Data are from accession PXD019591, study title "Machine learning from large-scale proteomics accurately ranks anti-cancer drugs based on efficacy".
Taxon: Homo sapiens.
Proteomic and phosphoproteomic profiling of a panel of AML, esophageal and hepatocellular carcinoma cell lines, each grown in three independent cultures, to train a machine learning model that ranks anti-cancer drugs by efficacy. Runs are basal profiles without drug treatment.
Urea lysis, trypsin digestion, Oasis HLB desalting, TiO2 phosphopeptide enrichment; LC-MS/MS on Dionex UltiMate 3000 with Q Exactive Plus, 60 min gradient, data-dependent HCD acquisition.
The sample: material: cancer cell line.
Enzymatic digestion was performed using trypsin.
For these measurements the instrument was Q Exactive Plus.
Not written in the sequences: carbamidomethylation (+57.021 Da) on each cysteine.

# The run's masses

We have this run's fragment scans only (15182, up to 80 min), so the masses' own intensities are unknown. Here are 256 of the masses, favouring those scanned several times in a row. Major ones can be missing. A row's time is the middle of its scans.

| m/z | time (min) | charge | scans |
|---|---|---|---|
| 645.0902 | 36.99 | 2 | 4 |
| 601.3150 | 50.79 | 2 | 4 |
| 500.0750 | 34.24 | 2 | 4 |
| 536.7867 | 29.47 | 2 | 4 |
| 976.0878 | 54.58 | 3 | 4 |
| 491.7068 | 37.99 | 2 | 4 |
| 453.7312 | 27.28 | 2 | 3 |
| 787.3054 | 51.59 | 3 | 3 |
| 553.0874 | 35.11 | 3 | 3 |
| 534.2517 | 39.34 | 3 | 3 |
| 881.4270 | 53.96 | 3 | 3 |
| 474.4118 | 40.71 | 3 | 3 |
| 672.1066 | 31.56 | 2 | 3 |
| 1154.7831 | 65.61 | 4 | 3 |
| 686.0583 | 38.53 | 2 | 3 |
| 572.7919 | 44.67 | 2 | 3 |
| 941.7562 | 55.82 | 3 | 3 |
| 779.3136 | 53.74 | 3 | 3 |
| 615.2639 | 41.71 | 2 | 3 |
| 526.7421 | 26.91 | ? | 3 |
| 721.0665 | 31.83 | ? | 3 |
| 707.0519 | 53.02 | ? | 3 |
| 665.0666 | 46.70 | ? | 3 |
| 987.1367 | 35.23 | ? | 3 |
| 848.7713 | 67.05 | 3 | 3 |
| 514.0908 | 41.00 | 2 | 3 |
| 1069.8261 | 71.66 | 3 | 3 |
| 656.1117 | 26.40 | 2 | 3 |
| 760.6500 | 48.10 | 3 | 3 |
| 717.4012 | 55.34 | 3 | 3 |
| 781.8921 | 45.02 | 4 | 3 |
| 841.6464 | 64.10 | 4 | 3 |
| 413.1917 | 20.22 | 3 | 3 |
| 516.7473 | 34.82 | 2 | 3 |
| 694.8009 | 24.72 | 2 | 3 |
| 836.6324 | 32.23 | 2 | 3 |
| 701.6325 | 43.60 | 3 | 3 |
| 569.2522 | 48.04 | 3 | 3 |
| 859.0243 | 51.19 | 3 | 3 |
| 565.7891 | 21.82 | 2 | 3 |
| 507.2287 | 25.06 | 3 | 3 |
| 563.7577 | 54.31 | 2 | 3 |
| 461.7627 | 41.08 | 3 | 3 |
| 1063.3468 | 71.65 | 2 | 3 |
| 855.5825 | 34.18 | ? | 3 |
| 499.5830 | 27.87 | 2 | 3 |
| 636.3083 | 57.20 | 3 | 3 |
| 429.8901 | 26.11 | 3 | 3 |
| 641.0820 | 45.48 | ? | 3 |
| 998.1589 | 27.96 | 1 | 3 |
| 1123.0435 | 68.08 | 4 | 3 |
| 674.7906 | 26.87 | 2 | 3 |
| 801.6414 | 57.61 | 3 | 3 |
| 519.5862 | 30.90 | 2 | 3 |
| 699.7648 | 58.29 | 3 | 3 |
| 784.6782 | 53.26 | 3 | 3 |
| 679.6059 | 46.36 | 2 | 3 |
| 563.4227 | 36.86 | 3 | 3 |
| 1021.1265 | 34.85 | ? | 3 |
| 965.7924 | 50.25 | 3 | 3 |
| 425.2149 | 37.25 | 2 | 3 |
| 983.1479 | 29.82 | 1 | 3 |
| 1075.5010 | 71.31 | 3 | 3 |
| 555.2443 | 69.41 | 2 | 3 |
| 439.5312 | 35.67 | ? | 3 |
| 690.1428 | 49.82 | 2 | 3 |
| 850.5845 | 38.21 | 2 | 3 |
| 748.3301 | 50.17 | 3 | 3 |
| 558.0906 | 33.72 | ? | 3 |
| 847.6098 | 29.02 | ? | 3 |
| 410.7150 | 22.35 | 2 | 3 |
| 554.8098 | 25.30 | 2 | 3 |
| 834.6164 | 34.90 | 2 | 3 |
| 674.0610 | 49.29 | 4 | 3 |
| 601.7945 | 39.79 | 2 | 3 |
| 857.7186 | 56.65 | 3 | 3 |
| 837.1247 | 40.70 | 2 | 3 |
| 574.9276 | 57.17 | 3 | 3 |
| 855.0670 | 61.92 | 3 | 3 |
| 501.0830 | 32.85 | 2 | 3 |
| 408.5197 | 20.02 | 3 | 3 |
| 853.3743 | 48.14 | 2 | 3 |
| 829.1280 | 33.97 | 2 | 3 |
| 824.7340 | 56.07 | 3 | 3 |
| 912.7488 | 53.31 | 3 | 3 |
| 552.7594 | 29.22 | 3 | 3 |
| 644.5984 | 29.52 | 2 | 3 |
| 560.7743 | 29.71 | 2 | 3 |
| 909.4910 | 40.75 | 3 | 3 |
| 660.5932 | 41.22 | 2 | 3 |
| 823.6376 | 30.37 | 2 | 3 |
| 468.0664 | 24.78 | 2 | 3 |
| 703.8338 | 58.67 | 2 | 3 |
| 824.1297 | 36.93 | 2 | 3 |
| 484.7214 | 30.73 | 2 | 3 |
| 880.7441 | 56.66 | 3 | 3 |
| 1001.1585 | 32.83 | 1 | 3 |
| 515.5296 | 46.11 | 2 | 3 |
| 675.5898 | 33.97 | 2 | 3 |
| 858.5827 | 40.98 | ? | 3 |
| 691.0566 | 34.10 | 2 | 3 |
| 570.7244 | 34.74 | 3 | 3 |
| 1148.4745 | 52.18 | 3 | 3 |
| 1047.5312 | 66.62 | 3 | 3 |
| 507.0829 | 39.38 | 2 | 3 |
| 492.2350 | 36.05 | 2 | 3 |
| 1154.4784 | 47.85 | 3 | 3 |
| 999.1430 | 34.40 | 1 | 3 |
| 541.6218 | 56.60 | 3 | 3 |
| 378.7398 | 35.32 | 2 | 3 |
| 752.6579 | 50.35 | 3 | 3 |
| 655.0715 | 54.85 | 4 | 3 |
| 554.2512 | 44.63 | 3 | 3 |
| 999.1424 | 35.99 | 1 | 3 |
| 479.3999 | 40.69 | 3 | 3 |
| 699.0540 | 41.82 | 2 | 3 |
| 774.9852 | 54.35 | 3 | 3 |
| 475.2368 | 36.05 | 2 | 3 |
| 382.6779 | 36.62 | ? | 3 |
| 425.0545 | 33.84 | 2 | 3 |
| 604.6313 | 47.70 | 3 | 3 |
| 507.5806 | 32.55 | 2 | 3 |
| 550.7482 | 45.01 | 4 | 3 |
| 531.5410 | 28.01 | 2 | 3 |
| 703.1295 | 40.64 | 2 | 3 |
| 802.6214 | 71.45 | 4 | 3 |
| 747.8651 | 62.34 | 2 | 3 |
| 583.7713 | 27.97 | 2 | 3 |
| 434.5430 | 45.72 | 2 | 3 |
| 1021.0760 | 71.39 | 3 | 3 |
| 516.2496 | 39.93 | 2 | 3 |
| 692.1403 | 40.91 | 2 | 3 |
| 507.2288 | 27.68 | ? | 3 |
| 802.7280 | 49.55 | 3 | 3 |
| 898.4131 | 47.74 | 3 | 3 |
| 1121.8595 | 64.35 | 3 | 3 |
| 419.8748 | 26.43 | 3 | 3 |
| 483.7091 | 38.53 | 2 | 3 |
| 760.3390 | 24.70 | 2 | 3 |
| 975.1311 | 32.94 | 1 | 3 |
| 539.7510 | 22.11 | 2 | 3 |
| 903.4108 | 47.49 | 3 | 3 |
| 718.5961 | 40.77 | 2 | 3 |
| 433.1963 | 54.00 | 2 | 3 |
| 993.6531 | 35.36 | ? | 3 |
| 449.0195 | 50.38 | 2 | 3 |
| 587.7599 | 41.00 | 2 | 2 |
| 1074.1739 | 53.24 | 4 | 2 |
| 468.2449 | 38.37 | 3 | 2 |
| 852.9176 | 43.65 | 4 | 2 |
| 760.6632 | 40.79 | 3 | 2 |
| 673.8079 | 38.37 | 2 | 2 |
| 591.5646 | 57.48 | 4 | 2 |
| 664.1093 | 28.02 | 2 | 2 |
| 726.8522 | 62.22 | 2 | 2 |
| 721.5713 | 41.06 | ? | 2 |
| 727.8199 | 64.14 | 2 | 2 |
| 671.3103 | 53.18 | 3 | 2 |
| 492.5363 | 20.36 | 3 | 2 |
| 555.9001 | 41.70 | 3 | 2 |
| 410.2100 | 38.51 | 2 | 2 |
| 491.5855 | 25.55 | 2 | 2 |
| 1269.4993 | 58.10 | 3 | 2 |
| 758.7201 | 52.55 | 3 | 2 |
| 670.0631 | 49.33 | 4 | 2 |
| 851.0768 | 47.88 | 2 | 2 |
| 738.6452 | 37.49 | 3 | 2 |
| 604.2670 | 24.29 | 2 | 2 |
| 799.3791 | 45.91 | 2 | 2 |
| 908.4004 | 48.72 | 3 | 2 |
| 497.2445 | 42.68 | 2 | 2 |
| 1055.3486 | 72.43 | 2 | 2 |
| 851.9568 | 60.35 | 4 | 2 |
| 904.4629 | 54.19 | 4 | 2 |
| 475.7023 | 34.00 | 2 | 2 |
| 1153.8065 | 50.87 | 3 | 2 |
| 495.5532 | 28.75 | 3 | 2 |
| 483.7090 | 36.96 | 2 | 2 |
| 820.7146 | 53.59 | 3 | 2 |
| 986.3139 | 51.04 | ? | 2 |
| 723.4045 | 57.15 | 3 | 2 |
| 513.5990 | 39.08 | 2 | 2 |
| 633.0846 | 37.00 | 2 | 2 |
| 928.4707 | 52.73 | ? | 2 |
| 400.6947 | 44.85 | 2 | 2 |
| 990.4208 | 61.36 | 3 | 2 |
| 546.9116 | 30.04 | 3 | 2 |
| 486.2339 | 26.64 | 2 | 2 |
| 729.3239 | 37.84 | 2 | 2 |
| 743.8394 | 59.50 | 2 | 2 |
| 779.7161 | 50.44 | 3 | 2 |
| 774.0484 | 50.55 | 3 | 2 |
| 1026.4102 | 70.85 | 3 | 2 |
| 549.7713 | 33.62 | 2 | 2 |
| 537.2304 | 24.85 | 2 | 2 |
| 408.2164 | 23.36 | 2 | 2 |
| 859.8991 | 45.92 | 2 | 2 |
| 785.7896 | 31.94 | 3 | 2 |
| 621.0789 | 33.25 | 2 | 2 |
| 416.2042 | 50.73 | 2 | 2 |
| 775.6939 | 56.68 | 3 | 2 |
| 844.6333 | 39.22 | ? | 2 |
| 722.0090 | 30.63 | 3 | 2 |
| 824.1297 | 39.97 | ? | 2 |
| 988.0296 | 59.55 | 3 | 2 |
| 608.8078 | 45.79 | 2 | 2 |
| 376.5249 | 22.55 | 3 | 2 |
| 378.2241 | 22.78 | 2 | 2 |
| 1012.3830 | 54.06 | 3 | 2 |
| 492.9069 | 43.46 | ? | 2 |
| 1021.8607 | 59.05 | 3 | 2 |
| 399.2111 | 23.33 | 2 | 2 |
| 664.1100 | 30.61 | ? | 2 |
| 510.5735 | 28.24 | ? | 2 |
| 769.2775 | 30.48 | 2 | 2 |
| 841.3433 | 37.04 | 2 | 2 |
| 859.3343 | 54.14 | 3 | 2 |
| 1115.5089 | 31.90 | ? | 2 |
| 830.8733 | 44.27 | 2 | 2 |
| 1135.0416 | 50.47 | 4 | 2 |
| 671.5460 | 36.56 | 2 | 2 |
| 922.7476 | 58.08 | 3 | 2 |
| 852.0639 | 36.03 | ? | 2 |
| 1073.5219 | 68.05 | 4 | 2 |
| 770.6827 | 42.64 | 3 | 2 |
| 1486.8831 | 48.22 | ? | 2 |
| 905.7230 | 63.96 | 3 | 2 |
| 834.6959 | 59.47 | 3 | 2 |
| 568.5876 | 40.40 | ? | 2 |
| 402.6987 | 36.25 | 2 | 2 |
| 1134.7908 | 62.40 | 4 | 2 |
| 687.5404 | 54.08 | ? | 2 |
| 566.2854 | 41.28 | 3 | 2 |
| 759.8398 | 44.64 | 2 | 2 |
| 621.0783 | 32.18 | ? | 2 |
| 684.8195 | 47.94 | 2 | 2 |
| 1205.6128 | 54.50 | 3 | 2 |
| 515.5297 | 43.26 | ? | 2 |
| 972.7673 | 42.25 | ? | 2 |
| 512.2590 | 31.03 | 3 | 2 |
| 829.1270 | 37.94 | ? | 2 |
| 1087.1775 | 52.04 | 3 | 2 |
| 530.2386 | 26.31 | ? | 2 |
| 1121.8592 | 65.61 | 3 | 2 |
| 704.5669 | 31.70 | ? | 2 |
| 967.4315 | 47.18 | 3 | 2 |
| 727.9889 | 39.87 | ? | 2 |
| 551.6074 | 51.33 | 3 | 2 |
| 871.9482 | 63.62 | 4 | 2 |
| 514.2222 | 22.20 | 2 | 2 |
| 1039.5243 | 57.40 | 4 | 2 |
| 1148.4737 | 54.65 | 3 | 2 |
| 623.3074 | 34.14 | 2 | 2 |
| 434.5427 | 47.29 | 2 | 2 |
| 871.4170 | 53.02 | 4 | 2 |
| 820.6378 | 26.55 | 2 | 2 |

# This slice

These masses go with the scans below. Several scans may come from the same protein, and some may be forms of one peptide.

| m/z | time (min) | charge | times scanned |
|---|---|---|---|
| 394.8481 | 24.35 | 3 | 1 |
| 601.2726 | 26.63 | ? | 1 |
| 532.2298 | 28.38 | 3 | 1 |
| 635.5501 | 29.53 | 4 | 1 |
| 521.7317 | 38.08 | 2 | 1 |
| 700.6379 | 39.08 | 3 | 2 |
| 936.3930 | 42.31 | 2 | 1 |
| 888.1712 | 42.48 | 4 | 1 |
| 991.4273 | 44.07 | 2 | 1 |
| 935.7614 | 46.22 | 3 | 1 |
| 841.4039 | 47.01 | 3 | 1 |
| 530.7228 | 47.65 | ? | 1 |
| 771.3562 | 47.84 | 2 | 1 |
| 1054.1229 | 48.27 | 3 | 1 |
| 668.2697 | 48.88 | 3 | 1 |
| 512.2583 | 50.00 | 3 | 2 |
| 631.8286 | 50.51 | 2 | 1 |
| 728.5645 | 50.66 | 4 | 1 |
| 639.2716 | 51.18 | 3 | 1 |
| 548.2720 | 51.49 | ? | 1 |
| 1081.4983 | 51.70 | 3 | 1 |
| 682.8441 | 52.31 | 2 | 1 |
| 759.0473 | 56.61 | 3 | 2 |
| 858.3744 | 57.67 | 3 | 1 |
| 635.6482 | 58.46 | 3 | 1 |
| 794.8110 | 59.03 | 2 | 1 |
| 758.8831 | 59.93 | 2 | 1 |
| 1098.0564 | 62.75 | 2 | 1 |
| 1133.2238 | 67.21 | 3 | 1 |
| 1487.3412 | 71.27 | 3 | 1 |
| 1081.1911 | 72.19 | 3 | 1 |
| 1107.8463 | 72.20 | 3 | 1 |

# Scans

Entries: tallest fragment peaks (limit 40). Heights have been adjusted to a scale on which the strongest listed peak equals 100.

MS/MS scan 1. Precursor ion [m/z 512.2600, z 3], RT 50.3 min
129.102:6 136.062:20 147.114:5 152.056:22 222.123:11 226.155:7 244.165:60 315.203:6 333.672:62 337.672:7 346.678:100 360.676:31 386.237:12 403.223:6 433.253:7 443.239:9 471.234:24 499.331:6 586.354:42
Peptide call: HYGITS[+79.9663]PISLAAPK, 90%; HYGIT[+79.9663]SPISLAAPK, 10%
The doubt is over which residue is modified.
From: Poly(A) polymerase alpha (PAPOLA, P51003)
Fragment assignments (first sequence): y2 = 244.165, y6 = 586.354, b4 = 471.234, y4 = 386.237, a4 = 443.239, y9-H3PO4++ = 433.253, y2-H2O = 226.155, y5 = 499.331, y1-H2O = 129.102, y3 = 315.203, y1 = 147.114

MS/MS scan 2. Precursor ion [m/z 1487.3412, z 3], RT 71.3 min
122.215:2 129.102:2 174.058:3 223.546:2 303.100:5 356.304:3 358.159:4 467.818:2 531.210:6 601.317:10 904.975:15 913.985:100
Peptide call: [+42.0106]-MELDLS[+79.9663]PPHLSSS[+79.9663]PEDLCPAPGTPPGTPRPPDTPLPEEVK, 10%; [+42.0106]-MELDLS[+79.9663]PPHLSSSPEDLCPAPGT[+79.9663]PPGTPRPPDTPLPEEVK, 5%; [+42.0106]-MELDLSPPHLSSS[+79.9663]PEDLCPAPGT[+79.9663]PPGTPRPPDTPLPEEVK, 5%; [+42.0106]-MELDLS[+79.9663]PPHLSSSPEDLCPAPGTPPGTPRPPDT[+79.9663]PLPEEVK, 5%
The doubt is over which residue is modified.
From: Growth factor receptor-bound protein 7 (GRB7, Q14451), if the peptide is right
Fragment assignments (first sequence): y17++ = 913.985, y17-H2O++ = 904.975, y5 = 601.317, b4 = 531.210, b2 = 303.100, ELD internal = 358.159, b1 = 174.058, y1-H2O = 129.102

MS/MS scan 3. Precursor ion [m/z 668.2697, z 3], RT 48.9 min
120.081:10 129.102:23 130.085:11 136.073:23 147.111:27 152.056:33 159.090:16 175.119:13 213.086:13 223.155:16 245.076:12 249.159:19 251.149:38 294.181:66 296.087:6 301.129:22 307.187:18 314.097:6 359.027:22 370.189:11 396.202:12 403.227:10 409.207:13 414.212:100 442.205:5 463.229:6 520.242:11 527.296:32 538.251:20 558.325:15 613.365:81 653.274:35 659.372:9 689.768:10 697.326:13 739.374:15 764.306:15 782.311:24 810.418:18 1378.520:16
Peptide call: IYHLPDAES[+79.9663]DEDEDFK, 98%
From: Septin-2 (SEPTIN2, Q15019)
Fragment assignments: b3 = 414.212, y2 = 294.181, HL internal = 251.149, y5 = 653.274, b4 = 527.296, y1 = 147.111, y6 = 782.311, y1-H2O = 129.102, immonium Y = 136.073, YH internal = 301.129, y4 = 538.251, a2 = 249.159, b7 = 810.418, HL-CO internal = 223.155, y12-H3PO4 = 1378.520, b6 = 739.374, y6-H2O = 764.306, y3 = 409.207, PD internal = 213.086, DE internal = 245.076, b3-H2O = 396.202, y1-NH3 = 130.085, b6++ = 370.189, y4-H2O = 520.242, immonium F = 120.081, y12-H3PO4++ = 689.768, HLPD internal = 463.229

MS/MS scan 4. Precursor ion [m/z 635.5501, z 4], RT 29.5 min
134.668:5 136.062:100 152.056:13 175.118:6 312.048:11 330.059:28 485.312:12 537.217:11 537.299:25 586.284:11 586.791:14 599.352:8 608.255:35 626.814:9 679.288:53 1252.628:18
Peptide call: RAS[+79.9663]AAAAAGGGATGHPGGGQGAENPAGLK, 60%
From: Sperm-associated antigen 1 (SPAG1, Q07617), if the peptide is right
Fragment assignments: b7 = 679.288, b6 = 608.255, y14 = 1252.628, y5 = 485.312, b5 = 537.217, y14++ = 626.814, y6 = 599.352

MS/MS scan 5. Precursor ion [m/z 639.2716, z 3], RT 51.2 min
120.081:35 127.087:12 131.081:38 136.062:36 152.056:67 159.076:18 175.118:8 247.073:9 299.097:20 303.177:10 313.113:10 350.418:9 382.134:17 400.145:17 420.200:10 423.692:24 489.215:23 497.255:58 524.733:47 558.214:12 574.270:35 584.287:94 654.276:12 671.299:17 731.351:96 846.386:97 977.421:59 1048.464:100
Peptide call: SAS[+79.9663]DNTLVAMDFSGHAGR, 60%; SASDNT[+79.9663]LVAMDFSGHAGR, 30%
The doubt is over which residue is modified.
From: Growth factor receptor-bound protein 7 (GRB7, Q14451)
Fragment assignments (first sequence): y10 = 1048.464, y8 = 846.386, y7 = 731.351, y6 = 584.287, y9 = 977.421, y5 = 497.255, y10++ = 524.733, a2 = 131.081, immonium F = 120.081, y11++ = 574.270, y8++ = 423.692, y9++ = 489.215, b2 = 159.076, b7-H3PO4 = 671.299, b6-H3PO4 = 558.214, y3 = 303.177, MD internal = 247.073, y1 = 175.118

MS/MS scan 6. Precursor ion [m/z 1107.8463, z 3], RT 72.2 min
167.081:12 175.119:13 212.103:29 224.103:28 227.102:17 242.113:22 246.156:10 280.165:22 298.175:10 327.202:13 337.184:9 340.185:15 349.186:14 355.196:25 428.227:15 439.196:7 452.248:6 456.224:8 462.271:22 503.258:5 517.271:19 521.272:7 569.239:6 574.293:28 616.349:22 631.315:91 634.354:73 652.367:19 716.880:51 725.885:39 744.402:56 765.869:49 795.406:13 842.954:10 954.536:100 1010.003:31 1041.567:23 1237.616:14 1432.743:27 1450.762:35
Peptide call: ATS[+79.9663]LPSIPNPFPELCS[+79.9663]PPSQSPILGGPSSAR, 30%; ATS[+79.9663]LPSIPNPFPELCSPPS[+79.9663]QSPILGGPSSAR, 20%; ATSLPS[+79.9663]IPNPFPELCS[+79.9663]PPSQSPILGGPSSAR, 10%; AT[+79.9663]SLPSIPNPFPELCS[+79.9663]PPSQSPILGGPSSAR, 10%
The doubt is over which residue is modified.
From: Growth factor receptor-bound protein 7 (GRB7, Q14451), if the peptide is right
Fragment assignments (first sequence): y10 = 954.536, y7 = 631.315, y8 = 744.402, y15-H2O++ = 716.880, y15++ = 725.885, y15 = 1450.762, y20-H3PO4++ = 1010.003, PN internal = 212.103, y6 = 574.293, y15-H2O = 1432.743, b4-H3PO4 = 355.196, y11 = 1041.567, LPS-H2O internal = 280.165, b3-H3PO4 = 242.113, b7-H3PO4 = 652.367, y5 = 517.271, PE internal = 227.102, PEL internal = 340.185, y24-H3PO4++ = 1237.616, y1 = 175.119, LPS internal = 298.175, y2 = 246.156, PNPF internal = 456.224, b5-H3PO4 = 452.248

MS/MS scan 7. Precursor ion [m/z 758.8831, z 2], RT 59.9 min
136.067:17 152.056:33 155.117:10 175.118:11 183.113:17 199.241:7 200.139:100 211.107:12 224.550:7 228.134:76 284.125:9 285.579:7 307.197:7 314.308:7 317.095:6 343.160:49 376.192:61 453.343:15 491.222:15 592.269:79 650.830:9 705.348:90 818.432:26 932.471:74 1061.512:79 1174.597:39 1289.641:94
Peptide call: NLDLENLITDSNR, 99%
From: Coatomer subunit gamma-2 (COPG2, Q9UBF2)
Fragment assignments: a2 = 200.139, y11 = 1289.641, y6 = 705.348, y9 = 1061.512, y5 = 592.269, b2 = 228.134, y8 = 932.471, y3 = 376.192, b3 = 343.160, y10 = 1174.597, y7 = 818.432, y4 = 491.222, b2-NH3 = 211.107, y1 = 175.118

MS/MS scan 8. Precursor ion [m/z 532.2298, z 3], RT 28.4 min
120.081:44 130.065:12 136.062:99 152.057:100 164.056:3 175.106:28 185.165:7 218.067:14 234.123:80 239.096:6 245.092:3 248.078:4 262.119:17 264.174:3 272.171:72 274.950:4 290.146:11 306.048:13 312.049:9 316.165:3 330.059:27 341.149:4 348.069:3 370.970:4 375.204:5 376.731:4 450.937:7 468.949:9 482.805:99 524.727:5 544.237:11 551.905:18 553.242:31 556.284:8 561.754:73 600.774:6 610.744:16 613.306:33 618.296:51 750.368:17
Peptide call: NFIGNSNHGSQS[+79.9663]PR, 85%; NFIGNSNHGS[+79.9663]QSPR, 5%
The doubt is over which residue is modified.
From: Histone-lysine N-methyltransferase MECOM (MECOM, Q03112)
Fragment assignments (first sequence): a2 = 234.123, y11-H3PO4++ = 561.754, y2 = 272.171, y12-H3PO4++ = 618.296, immonium F = 120.081, y6-H3PO4 = 613.306, b2 = 262.119, y7-H3PO4 = 750.368, y11++ = 610.744, y5-H3PO4 = 556.284, b3 = 375.204, b2-NH3 = 245.092

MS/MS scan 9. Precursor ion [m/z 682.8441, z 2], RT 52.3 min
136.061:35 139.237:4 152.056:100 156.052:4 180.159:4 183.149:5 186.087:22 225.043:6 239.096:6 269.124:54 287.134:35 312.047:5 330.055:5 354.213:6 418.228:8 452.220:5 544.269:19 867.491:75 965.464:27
Peptide call: ANTIPIIGS[+79.9663]PSSK, 90%
From: Protein FAM13A (FAM13A, O94988)
Fragment assignments: y9-H3PO4 = 867.491, b3-H2O = 269.124, b3 = 287.134, y9 = 965.464, b2 = 186.087, y6-H3PO4 = 544.269, y4 = 418.228

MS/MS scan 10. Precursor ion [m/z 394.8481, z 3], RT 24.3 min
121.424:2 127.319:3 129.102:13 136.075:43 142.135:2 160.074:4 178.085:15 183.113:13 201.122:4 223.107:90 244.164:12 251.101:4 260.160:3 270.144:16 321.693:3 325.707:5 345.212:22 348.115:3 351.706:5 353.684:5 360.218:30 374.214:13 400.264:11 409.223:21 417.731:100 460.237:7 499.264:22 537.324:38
Peptide call: SYDS[+79.9663]LHRPK, 99%
From: Protein enabled homolog (ENAH, Q8N8S7)
Fragment assignments: y7-H3PO4++ = 417.731, a2 = 223.107, immonium Y = 136.075, y4 = 537.324, y6-H3PO4++ = 360.218, y8-H3PO4++ = 499.264, y1-H2O = 129.102, y2 = 244.164, y3 = 400.264, y5++ = 325.707, b2 = 251.101, b3-H2O = 348.115

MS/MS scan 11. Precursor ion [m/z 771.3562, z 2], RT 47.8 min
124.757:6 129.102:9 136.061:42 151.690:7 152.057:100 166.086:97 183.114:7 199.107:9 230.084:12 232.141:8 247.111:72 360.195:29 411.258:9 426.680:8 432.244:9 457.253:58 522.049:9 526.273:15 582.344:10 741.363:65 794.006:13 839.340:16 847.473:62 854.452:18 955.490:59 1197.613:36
Peptide call: no confident match

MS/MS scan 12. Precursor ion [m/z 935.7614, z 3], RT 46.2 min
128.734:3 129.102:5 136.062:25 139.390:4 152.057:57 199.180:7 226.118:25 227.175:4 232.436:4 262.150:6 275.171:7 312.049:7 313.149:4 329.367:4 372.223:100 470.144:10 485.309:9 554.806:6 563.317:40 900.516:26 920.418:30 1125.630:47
Peptide call: YRDQQTQTS[+79.9663]FSEEPQSSQLLPGAK, 35%; YRDQQTQTSFS[+79.9663]EEPQSSQLLPGAK, 35%; YRDQQTQT[+79.9663]SFSEEPQSSQLLPGAK, 15%
The doubt is over which residue is modified.
From: Junctional cadherin 5-associated protein (JCAD, Q9P266)
Fragment assignments (first sequence): y4 = 372.223, y11 = 1125.630, y11++ = 563.317, b7 = 920.418, y9 = 900.516, PQ internal = 226.118, y5 = 485.309, LL-CO internal = 199.180, y3 = 275.171, y11-NH3++ = 554.806, y1-H2O = 129.102, LL internal = 227.175, PQS internal = 313.149

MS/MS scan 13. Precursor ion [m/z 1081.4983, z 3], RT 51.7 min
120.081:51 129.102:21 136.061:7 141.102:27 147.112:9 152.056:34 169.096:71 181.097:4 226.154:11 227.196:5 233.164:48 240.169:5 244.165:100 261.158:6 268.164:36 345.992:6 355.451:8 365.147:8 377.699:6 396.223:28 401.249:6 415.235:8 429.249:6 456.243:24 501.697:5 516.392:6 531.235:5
Peptide call: FLPAVQSSSFASSTHCQTLQNNITS[+79.9663]PDPK, 50%; FLPAVQSSSFASSTHCQTLQNNIT[+79.9663]SPDPK, 10%
The doubt is over which residue is modified.
From: Glutamine and serine-rich protein 1 (QSER1, Q2KHR3), if the peptide is right
Fragment assignments (first sequence): y2 = 244.165, PA internal = 169.096, immonium F = 120.081, a2 = 233.164, PAV internal = 268.164, PAVQ internal = 396.223, PA-CO internal = 141.102, y4 = 456.243, y1-H2O = 129.102, y2-H2O = 226.154, y1 = 147.112, b2 = 261.158, b4 = 429.249

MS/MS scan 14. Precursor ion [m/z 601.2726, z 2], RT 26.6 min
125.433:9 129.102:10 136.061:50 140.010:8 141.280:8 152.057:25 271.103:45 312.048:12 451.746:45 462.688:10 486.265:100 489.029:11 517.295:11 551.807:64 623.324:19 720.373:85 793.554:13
Peptide call: SNS[+79.9663]LPHPAGGGK, 70%; S[+79.9663]NSLPHPAGGGK, 20%
The doubt is over which residue is modified.
From: Dystrophia myotonica WD repeat-containing protein (DMWD, Q09019)
Fragment assignments (first sequence): y6 = 486.265, y8 = 720.373, y10-H3PO4++ = 451.746, b3-H3PO4 = 271.103, y7 = 623.324, y1-H2O = 129.102, b9-NH3++ = 462.688

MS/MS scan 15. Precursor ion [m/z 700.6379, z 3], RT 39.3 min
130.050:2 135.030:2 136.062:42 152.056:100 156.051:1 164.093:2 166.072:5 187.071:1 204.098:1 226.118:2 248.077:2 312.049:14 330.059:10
Peptide call: EENVRNS[+79.9663]FWIY[+79.9663]DIVR, 60%
From: Muskelin (MKLN1, Q9UL63), if the peptide is right
Fragment assignments: no ion series assigned

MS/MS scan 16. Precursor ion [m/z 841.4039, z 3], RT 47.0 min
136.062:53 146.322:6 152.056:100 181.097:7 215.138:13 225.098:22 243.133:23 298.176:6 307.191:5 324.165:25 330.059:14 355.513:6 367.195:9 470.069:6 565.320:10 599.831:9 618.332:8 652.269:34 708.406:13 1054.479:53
Peptide call: SHVSSEPYEPIS[+79.9663]PPQVPVVHEK, 55%
From: Nuclear receptor corepressor 1 (NCOR1, O75376), if the peptide is right
Fragment assignments: b3 = 324.165, b2 = 225.098, y6 = 708.406, y10++ = 565.320, y11-H3PO4++ = 599.831

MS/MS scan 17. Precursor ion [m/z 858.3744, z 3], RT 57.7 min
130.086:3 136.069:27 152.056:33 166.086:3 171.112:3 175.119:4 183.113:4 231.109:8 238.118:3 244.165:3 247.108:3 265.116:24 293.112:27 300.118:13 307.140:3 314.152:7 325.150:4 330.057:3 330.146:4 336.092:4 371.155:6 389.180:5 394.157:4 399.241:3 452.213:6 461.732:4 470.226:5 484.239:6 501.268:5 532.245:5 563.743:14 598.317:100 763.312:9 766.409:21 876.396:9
Peptide call: YETPSDAIEVIS[+79.9663]PASS[+79.9663]PAPPQEK, 50%; YETPS[+79.9663]DAIEVISPASS[+79.9663]PAPPQEK, 15%; YETPSDAIEVIS[+79.9663]PAS[+79.9663]SPAPPQEK, 10%; YET[+79.9663]PSDAIEVISPASS[+79.9663]PAPPQEK, 5%
The doubt is over which residue is modified.
From: Nuclear receptor corepressor 1 (NCOR1, O75376), if the peptide is right
Fragment assignments (first sequence): y5 = 598.317, b2 = 293.112, a2 = 265.116, y7 = 766.409, PSD internal = 300.118, y4-NH3 = 484.239, PPQE internal = 452.213, PSDA internal = 371.155, y4 = 501.268, b3 = 394.157, y9-H3PO4++ = 461.732, S[+79.9663]PA internal = 336.092, y1-NH3 = 130.086

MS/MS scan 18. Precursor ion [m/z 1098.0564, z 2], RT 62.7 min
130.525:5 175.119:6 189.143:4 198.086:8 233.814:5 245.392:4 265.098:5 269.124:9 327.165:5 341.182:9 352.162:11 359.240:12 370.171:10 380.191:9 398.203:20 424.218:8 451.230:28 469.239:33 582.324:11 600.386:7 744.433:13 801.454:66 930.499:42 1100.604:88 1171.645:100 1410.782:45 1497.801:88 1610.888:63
Peptide call: AGSATVLSGS[+79.9663]IAGLEGGSQLALR, 90%; AGSATVLS[+79.9663]GSIAGLEGGSQLALR, 5%
The doubt is over which residue is modified.
From: Unconventional myosin-XVIIIa (MYO18A, Q92614)
Fragment assignments (first sequence): y12 = 1171.645, y16-H3PO4 = 1497.801, y11 = 1100.604, y8 = 801.454, y17-H3PO4 = 1610.888, y15-H3PO4 = 1410.782, y9 = 930.499, b6-H2O = 469.239, y7 = 744.433, y3 = 359.240, b7-H2O = 582.324, b5-H2O = 370.171, b4-H2O = 269.124, b3-H2O = 198.086, y5 = 600.386, y1 = 175.119

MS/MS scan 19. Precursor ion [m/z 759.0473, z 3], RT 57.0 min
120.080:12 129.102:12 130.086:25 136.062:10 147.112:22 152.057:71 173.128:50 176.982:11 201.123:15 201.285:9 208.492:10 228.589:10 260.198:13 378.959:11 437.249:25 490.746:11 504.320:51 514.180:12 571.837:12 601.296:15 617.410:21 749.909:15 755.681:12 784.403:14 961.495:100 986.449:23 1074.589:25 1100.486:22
Peptide call: no confident match

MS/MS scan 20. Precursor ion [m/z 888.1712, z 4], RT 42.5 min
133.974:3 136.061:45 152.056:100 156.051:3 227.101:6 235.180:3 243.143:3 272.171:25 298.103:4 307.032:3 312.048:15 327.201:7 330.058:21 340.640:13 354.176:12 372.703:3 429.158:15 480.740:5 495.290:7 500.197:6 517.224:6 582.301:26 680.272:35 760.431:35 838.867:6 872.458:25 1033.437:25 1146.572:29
Peptide call: EDAAPTKPAPPAPPPPQNLQPESDAPQQPGSS[+79.9663]PR, 50%; EDAAPTKPAPPAPPPPQNLQPESDAPQQPGS[+79.9663]SPR, 10%
The doubt is over which residue is modified.
From: Nuclear receptor corepressor 2 (NCOR2, Q9Y618), if the peptide is right
Fragment assignments (first sequence): y6 = 680.272, b12 = 1146.572, y6-H3PO4 = 582.301, y2 = 272.171, y9 = 1033.437, PESD internal = 429.158, y6++ = 340.640, PQQ internal = 354.176, PTK internal = 327.201, PTKPA internal = 495.290, y9++ = 517.224, PESDA internal = 500.197, b10-H2O++ = 480.740, b3-H2O = 298.103

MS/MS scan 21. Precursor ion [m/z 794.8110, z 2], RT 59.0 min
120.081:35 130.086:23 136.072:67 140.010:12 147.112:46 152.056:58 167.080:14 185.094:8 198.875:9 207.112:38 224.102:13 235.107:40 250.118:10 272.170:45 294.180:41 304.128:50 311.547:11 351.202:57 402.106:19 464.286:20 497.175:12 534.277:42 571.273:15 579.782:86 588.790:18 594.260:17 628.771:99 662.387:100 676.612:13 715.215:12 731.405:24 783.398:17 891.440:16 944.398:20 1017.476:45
Peptide call: AYS[+79.9663]PTCS[+79.9663]PTLGFK, 99%
From: Transcription factor Gibbin (AHDC1, Q5TGY3)
Fragment assignments: y6 = 662.387, y11-H3PO4++ = 628.771, y3 = 351.202, b3-H3PO4 = 304.128, y1 = 147.112, y2 = 294.180, b2 = 235.107, a2 = 207.112, immonium F = 120.081, y7-H3PO4 = 731.405, y1-NH3 = 130.086, y4 = 464.286, b3 = 402.106, y10++ = 594.260, y8-H3PO4 = 891.440

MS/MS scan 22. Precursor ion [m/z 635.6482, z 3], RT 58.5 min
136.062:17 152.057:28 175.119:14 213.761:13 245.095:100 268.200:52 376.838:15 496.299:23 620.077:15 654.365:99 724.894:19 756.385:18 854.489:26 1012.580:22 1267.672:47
Peptide call: LS[+79.9663]LPM[+15.9949]PASGTSLSAAIHR, 90%
From: Growth factor receptor-bound protein 7 (GRB7, Q14451)
Fragment assignments: PM[+15.9949] internal = 245.095, y6 = 654.365, y13 = 1267.672, y8 = 854.489, y4 = 496.299, y15++ = 756.385, y1 = 175.119

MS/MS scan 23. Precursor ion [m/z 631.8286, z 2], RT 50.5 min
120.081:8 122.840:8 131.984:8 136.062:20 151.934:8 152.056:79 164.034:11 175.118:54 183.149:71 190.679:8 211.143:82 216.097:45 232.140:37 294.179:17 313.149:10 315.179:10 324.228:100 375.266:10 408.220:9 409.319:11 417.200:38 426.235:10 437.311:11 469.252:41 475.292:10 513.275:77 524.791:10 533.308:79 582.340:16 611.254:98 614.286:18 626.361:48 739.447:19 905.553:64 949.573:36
Peptide call: SQPLLIPTT[+79.9663]GR, 80%; SQPLLIPT[+79.9663]TGR, 20%
The doubt is over which residue is modified.
From: Growth factor receptor-bound protein 7 (GRB7, Q14451)
Fragment assignments (first sequence): PLL internal = 324.228, y5 = 611.254, y5-H3PO4 = 513.275, y1 = 175.118, y6-H3PO4 = 626.361, b2 = 216.097, y2 = 232.140, y9-H3PO4 = 949.573, y7-H3PO4 = 739.447, PLLI internal = 437.311, y3-H3PO4 = 315.179, b3 = 313.149, b4 = 426.235, y9-H3PO4++ = 475.292, b4-H2O = 408.220

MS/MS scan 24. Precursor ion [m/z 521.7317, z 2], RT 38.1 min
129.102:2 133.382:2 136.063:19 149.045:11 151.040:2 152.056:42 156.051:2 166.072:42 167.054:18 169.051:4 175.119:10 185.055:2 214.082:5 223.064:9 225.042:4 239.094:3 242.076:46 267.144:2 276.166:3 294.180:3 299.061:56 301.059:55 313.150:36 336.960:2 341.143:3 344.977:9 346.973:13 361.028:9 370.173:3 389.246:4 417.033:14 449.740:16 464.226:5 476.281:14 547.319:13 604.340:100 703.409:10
Peptide call: DS[+79.9663]GVGASLTR, 99%
From: StAR-related lipid transfer protein 13 (STARD13, Q9Y3M8) (or a close relative)
Fragment assignments: y6 = 604.340, b3-H3PO4 = 242.076, y4 = 476.281, y5 = 547.319, y7 = 703.409, y1 = 175.119, y3 = 389.246, b4-H3PO4 = 341.143, y2 = 276.166, b2-H3PO4 = 185.055

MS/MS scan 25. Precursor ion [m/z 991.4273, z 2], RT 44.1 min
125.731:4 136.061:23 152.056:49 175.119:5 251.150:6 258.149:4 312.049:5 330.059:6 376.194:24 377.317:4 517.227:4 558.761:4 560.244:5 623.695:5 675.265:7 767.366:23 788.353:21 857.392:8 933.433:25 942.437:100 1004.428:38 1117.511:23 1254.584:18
Peptide call: VASGSDLHLTDIDS[+79.9663]DSNR, 98%
From: Unconventional myosin-XVIIIa (MYO18A, Q92614)
Fragment assignments: precursor-H3PO4++ = 942.437, y9-H3PO4 = 1004.428, y3 = 376.194, b8 = 767.366, y10-H3PO4 = 1117.511, y7-H3PO4 = 788.353, y11-H3PO4 = 1254.584, y16-H3PO4++ = 857.392, y6-H3PO4 = 675.265, LH internal = 251.150, y1 = 175.119, y5-H3PO4 = 560.244, b6 = 517.227, b3 = 258.149

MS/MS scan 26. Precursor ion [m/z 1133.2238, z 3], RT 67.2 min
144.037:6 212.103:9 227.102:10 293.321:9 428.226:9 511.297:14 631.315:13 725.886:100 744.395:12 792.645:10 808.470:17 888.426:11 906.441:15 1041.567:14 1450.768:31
Peptide call: RATS[+79.9663]LPSIPNPFPELCSPPSQSPILGGPSSAR, 40%; RAT[+79.9663]SLPSIPNPFPELCSPPSQSPILGGPSSAR, 20%
The doubt is over which residue is modified.
From: Growth factor receptor-bound protein 7 (GRB7, Q14451), if the peptide is right
Fragment assignments (first sequence): y15++ = 725.886, y15 = 1450.768, b8-H3PO4 = 808.470, b8 = 906.441, y11 = 1041.567, b5-H3PO4 = 511.297, y7 = 631.315, y8 = 744.395, b8-H2O = 888.426, PE internal = 227.102, PN internal = 212.103

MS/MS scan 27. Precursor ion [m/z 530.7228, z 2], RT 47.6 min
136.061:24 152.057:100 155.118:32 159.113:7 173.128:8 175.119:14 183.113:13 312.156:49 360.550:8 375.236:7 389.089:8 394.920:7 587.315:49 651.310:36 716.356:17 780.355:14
Peptide call: S[+79.9663]LEEM[+15.9949]SLR, 99%
From: Unconventional myosin-XVIIIa (MYO18A, Q92614)
Fragment assignments: y5-CH4SO = 587.315, b3-H3PO4 = 312.156, y5 = 651.310, y6-CH4SO = 716.356, y6 = 780.355, y1 = 175.119, b2-H3PO4 = 183.113, y3 = 375.236

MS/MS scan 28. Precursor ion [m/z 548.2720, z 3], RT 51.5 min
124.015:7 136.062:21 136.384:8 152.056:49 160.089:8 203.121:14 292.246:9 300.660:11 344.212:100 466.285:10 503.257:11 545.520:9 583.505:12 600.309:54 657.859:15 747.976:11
Peptide call: MVPPVVVGS[+79.9663]PPGSPSR, 60%
From: Beta/gamma crystallin domain-containing protein 2 (CRYBG2, Q8N1P7), if the peptide is right
Fragment assignments: y6 = 600.309, y14-H3PO4++ = 657.859, a2 = 203.121, y5 = 503.257, y6++ = 300.660

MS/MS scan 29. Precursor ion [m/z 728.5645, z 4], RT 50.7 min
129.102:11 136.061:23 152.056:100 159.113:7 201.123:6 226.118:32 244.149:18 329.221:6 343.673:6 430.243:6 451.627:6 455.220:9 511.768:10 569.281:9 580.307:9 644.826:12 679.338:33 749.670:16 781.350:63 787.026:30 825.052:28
Peptide call: unassigned

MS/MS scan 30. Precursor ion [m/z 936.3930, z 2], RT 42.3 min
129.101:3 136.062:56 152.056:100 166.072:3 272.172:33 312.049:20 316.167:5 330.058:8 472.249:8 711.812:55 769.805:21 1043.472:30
Peptide call: FSVPSGSS[+79.9663]PGSQSDAEPR, 40%; FSVPSGS[+79.9663]SPGSQSDAEPR, 10%; FSVPS[+79.9663]GSSPGSQSDAEPR, 5%
The doubt is over which residue is modified.
From: Centrosomal protein of 192 kDa (CEP192, Q8TEP8), if the peptide is right
Fragment assignments (first sequence): y2 = 272.172, y10 = 1043.472, y15++ = 769.805, y4 = 472.249, b3-H2O = 316.167

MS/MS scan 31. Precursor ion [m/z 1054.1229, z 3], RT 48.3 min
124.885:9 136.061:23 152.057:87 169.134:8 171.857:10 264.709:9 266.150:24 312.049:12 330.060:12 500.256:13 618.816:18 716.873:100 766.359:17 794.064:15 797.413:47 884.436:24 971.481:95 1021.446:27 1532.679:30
Peptide call: SLGYHGSSYS[+79.9663]PEGVEPVS[+79.9663]PVSSPSLTHDK, 35%; S[+79.9663]LGYHGSSYSPEGVEPVS[+79.9663]PVSSPSLTHDK, 10%; SLGYHGS[+79.9663]SYSPEGVEPVS[+79.9663]PVSSPSLTHDK, 5%; SLGYHGSS[+79.9663]YSPEGVEPVS[+79.9663]PVSSPSLTHDK, 5%
The doubt is over which residue is modified.
From: Nuclear receptor corepressor 2 (NCOR2, Q9Y618), if the peptide is right
Fragment assignments (first sequence): y14-H3PO4++ = 716.873, y9 = 971.481, y7 = 797.413, b15-H3PO4 = 1532.679, precursor-H3PO4+++ = 1021.446, y8 = 884.436, y12-H3PO4++ = 618.816, y4 = 500.256

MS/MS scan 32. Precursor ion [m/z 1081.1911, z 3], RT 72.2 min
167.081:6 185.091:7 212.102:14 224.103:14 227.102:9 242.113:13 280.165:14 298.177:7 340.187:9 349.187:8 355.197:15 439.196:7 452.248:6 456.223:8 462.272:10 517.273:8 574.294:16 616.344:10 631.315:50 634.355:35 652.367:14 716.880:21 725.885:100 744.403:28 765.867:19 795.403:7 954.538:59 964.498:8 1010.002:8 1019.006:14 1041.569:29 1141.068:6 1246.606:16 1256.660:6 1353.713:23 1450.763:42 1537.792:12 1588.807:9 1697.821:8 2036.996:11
Peptide call: ATS[+79.9663]LPSIPNPFPELCSPPSQSPILGGPSSAR, 55%; AT[+79.9663]SLPSIPNPFPELCSPPSQSPILGGPSSAR, 25%; ATSLPS[+79.9663]IPNPFPELCSPPSQSPILGGPSSAR, 15%
The doubt is over which residue is modified.
From: Growth factor receptor-bound protein 7 (GRB7, Q14451)
Fragment assignments (first sequence): y15++ = 725.885, y10 = 954.538, y7 = 631.315, y15 = 1450.763, y11 = 1041.569, y8 = 744.403, y14 = 1353.713, y15-H2O++ = 716.880, y6 = 574.294, y24++ = 1246.606, b4-H3PO4 = 355.197, y20++ = 1019.006, b7-H3PO4 = 652.367, LPS-H2O internal = 280.165, PN internal = 212.102, b3-H3PO4 = 242.113, y16 = 1537.792, y20 = 2036.996, PE internal = 227.102, PEL internal = 340.187, y17 = 1697.821, y5 = 517.273, PNPF internal = 456.223, y20-H2O++ = 1010.002, LPS internal = 298.177, PS internal = 185.091, b5-H3PO4 = 452.248, PS-H2O internal = 167.081, y22++ = 1141.068, y13 = 1256.660

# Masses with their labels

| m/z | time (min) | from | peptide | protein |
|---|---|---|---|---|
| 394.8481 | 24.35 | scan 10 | SYDS[+79.9663]LHRPK | ENAH |
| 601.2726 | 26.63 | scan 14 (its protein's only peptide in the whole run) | SNS[+79.9663]LPHPAGGGK (site uncertain) | DMWD (rests on one peptide) |
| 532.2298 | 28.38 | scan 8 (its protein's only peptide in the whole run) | NFIGNSNHGSQS[+79.9663]PR (site uncertain) | MECOM (rests on one peptide) |
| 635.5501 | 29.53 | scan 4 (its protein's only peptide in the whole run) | RAS[+79.9663]AAAAAGGGATGHPGGGQGAENPAGLK (uncertain) | SPAG1, if the peptide is right (rests on one peptide) |
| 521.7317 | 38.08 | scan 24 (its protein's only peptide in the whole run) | DS[+79.9663]GVGASLTR | STARD13 (or a close relative) (rests on one peptide) |
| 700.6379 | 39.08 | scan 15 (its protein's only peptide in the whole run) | EENVRNS[+79.9663]FWIY[+79.9663]DIVR (uncertain) | MKLN1, if the peptide is right (rests on one peptide) |
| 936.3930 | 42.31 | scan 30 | FSVPSGSS[+79.9663]PGSQSDAEPR (only a guess) | CEP192, if the peptide is right |
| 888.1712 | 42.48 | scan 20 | EDAAPTKPAPPAPPPPQNLQPESDAPQQPGSS[+79.9663]PR (uncertain) | NCOR2, if the peptide is right |
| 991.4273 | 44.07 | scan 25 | VASGSDLHLTDIDS[+79.9663]DSNR | MYO18A |
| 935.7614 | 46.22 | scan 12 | YRDQQTQTS[+79.9663]FSEEPQSSQLLPGAK (site uncertain) | JCAD |
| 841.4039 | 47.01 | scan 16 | SHVSSEPYEPIS[+79.9663]PPQVPVVHEK (uncertain) | NCOR1, if the peptide is right |
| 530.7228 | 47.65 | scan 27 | S[+79.9663]LEEM[+15.9949]SLR | MYO18A |
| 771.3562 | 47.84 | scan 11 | not assigned | - |
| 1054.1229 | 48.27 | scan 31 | SLGYHGSSYS[+79.9663]PEGVEPVS[+79.9663]PVSSPSLTHDK (only a guess) | NCOR2, if the peptide is right |
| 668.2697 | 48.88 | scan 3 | IYHLPDAES[+79.9663]DEDEDFK | SEPTIN2 |
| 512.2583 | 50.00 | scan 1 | HYGITS[+79.9663]PISLAAPK (site uncertain) | PAPOLA |
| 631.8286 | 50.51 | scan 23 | SQPLLIPTT[+79.9663]GR (site uncertain) | GRB7 |
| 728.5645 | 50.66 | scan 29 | not assigned | - |
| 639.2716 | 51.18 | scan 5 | SAS[+79.9663]DNTLVAMDFSGHAGR (site uncertain) | GRB7 |
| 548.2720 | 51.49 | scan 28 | MVPPVVVGS[+79.9663]PPGSPSR (uncertain) | CRYBG2, if the peptide is right |
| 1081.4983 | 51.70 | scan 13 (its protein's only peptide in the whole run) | FLPAVQSSSFASSTHCQTLQNNITS[+79.9663]PDPK (only a guess) | QSER1, if the peptide is right (rests on one peptide) |
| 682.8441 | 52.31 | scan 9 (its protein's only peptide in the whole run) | ANTIPIIGS[+79.9663]PSSK | FAM13A (rests on one peptide) |
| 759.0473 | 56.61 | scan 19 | not assigned | - |
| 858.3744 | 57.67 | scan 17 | YETPSDAIEVIS[+79.9663]PASS[+79.9663]PAPPQEK (only a guess) | NCOR1, if the peptide is right |
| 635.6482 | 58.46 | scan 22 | LS[+79.9663]LPM[+15.9949]PASGTSLSAAIHR | GRB7 |
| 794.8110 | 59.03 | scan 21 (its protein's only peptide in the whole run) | AYS[+79.9663]PTCS[+79.9663]PTLGFK | AHDC1 (rests on one peptide) |
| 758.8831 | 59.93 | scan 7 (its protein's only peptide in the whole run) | NLDLENLITDSNR | COPG2 (rests on one peptide) |
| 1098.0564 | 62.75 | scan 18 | AGSATVLSGS[+79.9663]IAGLEGGSQLALR (site uncertain) | MYO18A |
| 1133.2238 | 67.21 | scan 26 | RATS[+79.9663]LPSIPNPFPELCSPPSQSPILGGPSSAR (only a guess) | GRB7, if the peptide is right |
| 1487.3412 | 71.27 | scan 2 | [+42.0106]-MELDLS[+79.9663]PPHLSSS[+79.9663]PEDLCPAPGTPPGTPRPPDTPLPEEVK (only a guess) | GRB7, if the peptide is right |
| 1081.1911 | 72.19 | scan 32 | ATS[+79.9663]LPSIPNPFPELCSPPSQSPILGGPSSAR (site uncertain) | GRB7 |
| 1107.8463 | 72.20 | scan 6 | ATS[+79.9663]LPSIPNPFPELCS[+79.9663]PPSQSPILGGPSSAR (only a guess) | GRB7, if the peptide is right |

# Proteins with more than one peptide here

- Scans 5, 22, 23 and 32: 4 peptides of Growth factor receptor-bound protein 7 (GRB7, Q14451). These scans cover residues 42-52, 61-91, 366-383 and 410-427 of its 532 residues. Scans 2, 6 and 26 may belong here too.
- Scans 18, 25 and 27: 3 peptides of Unconventional myosin-XVIIIa (MYO18A, Q92614). These scans cover residues 35-42, 70-87 and 978-1000 of its 2054 residues.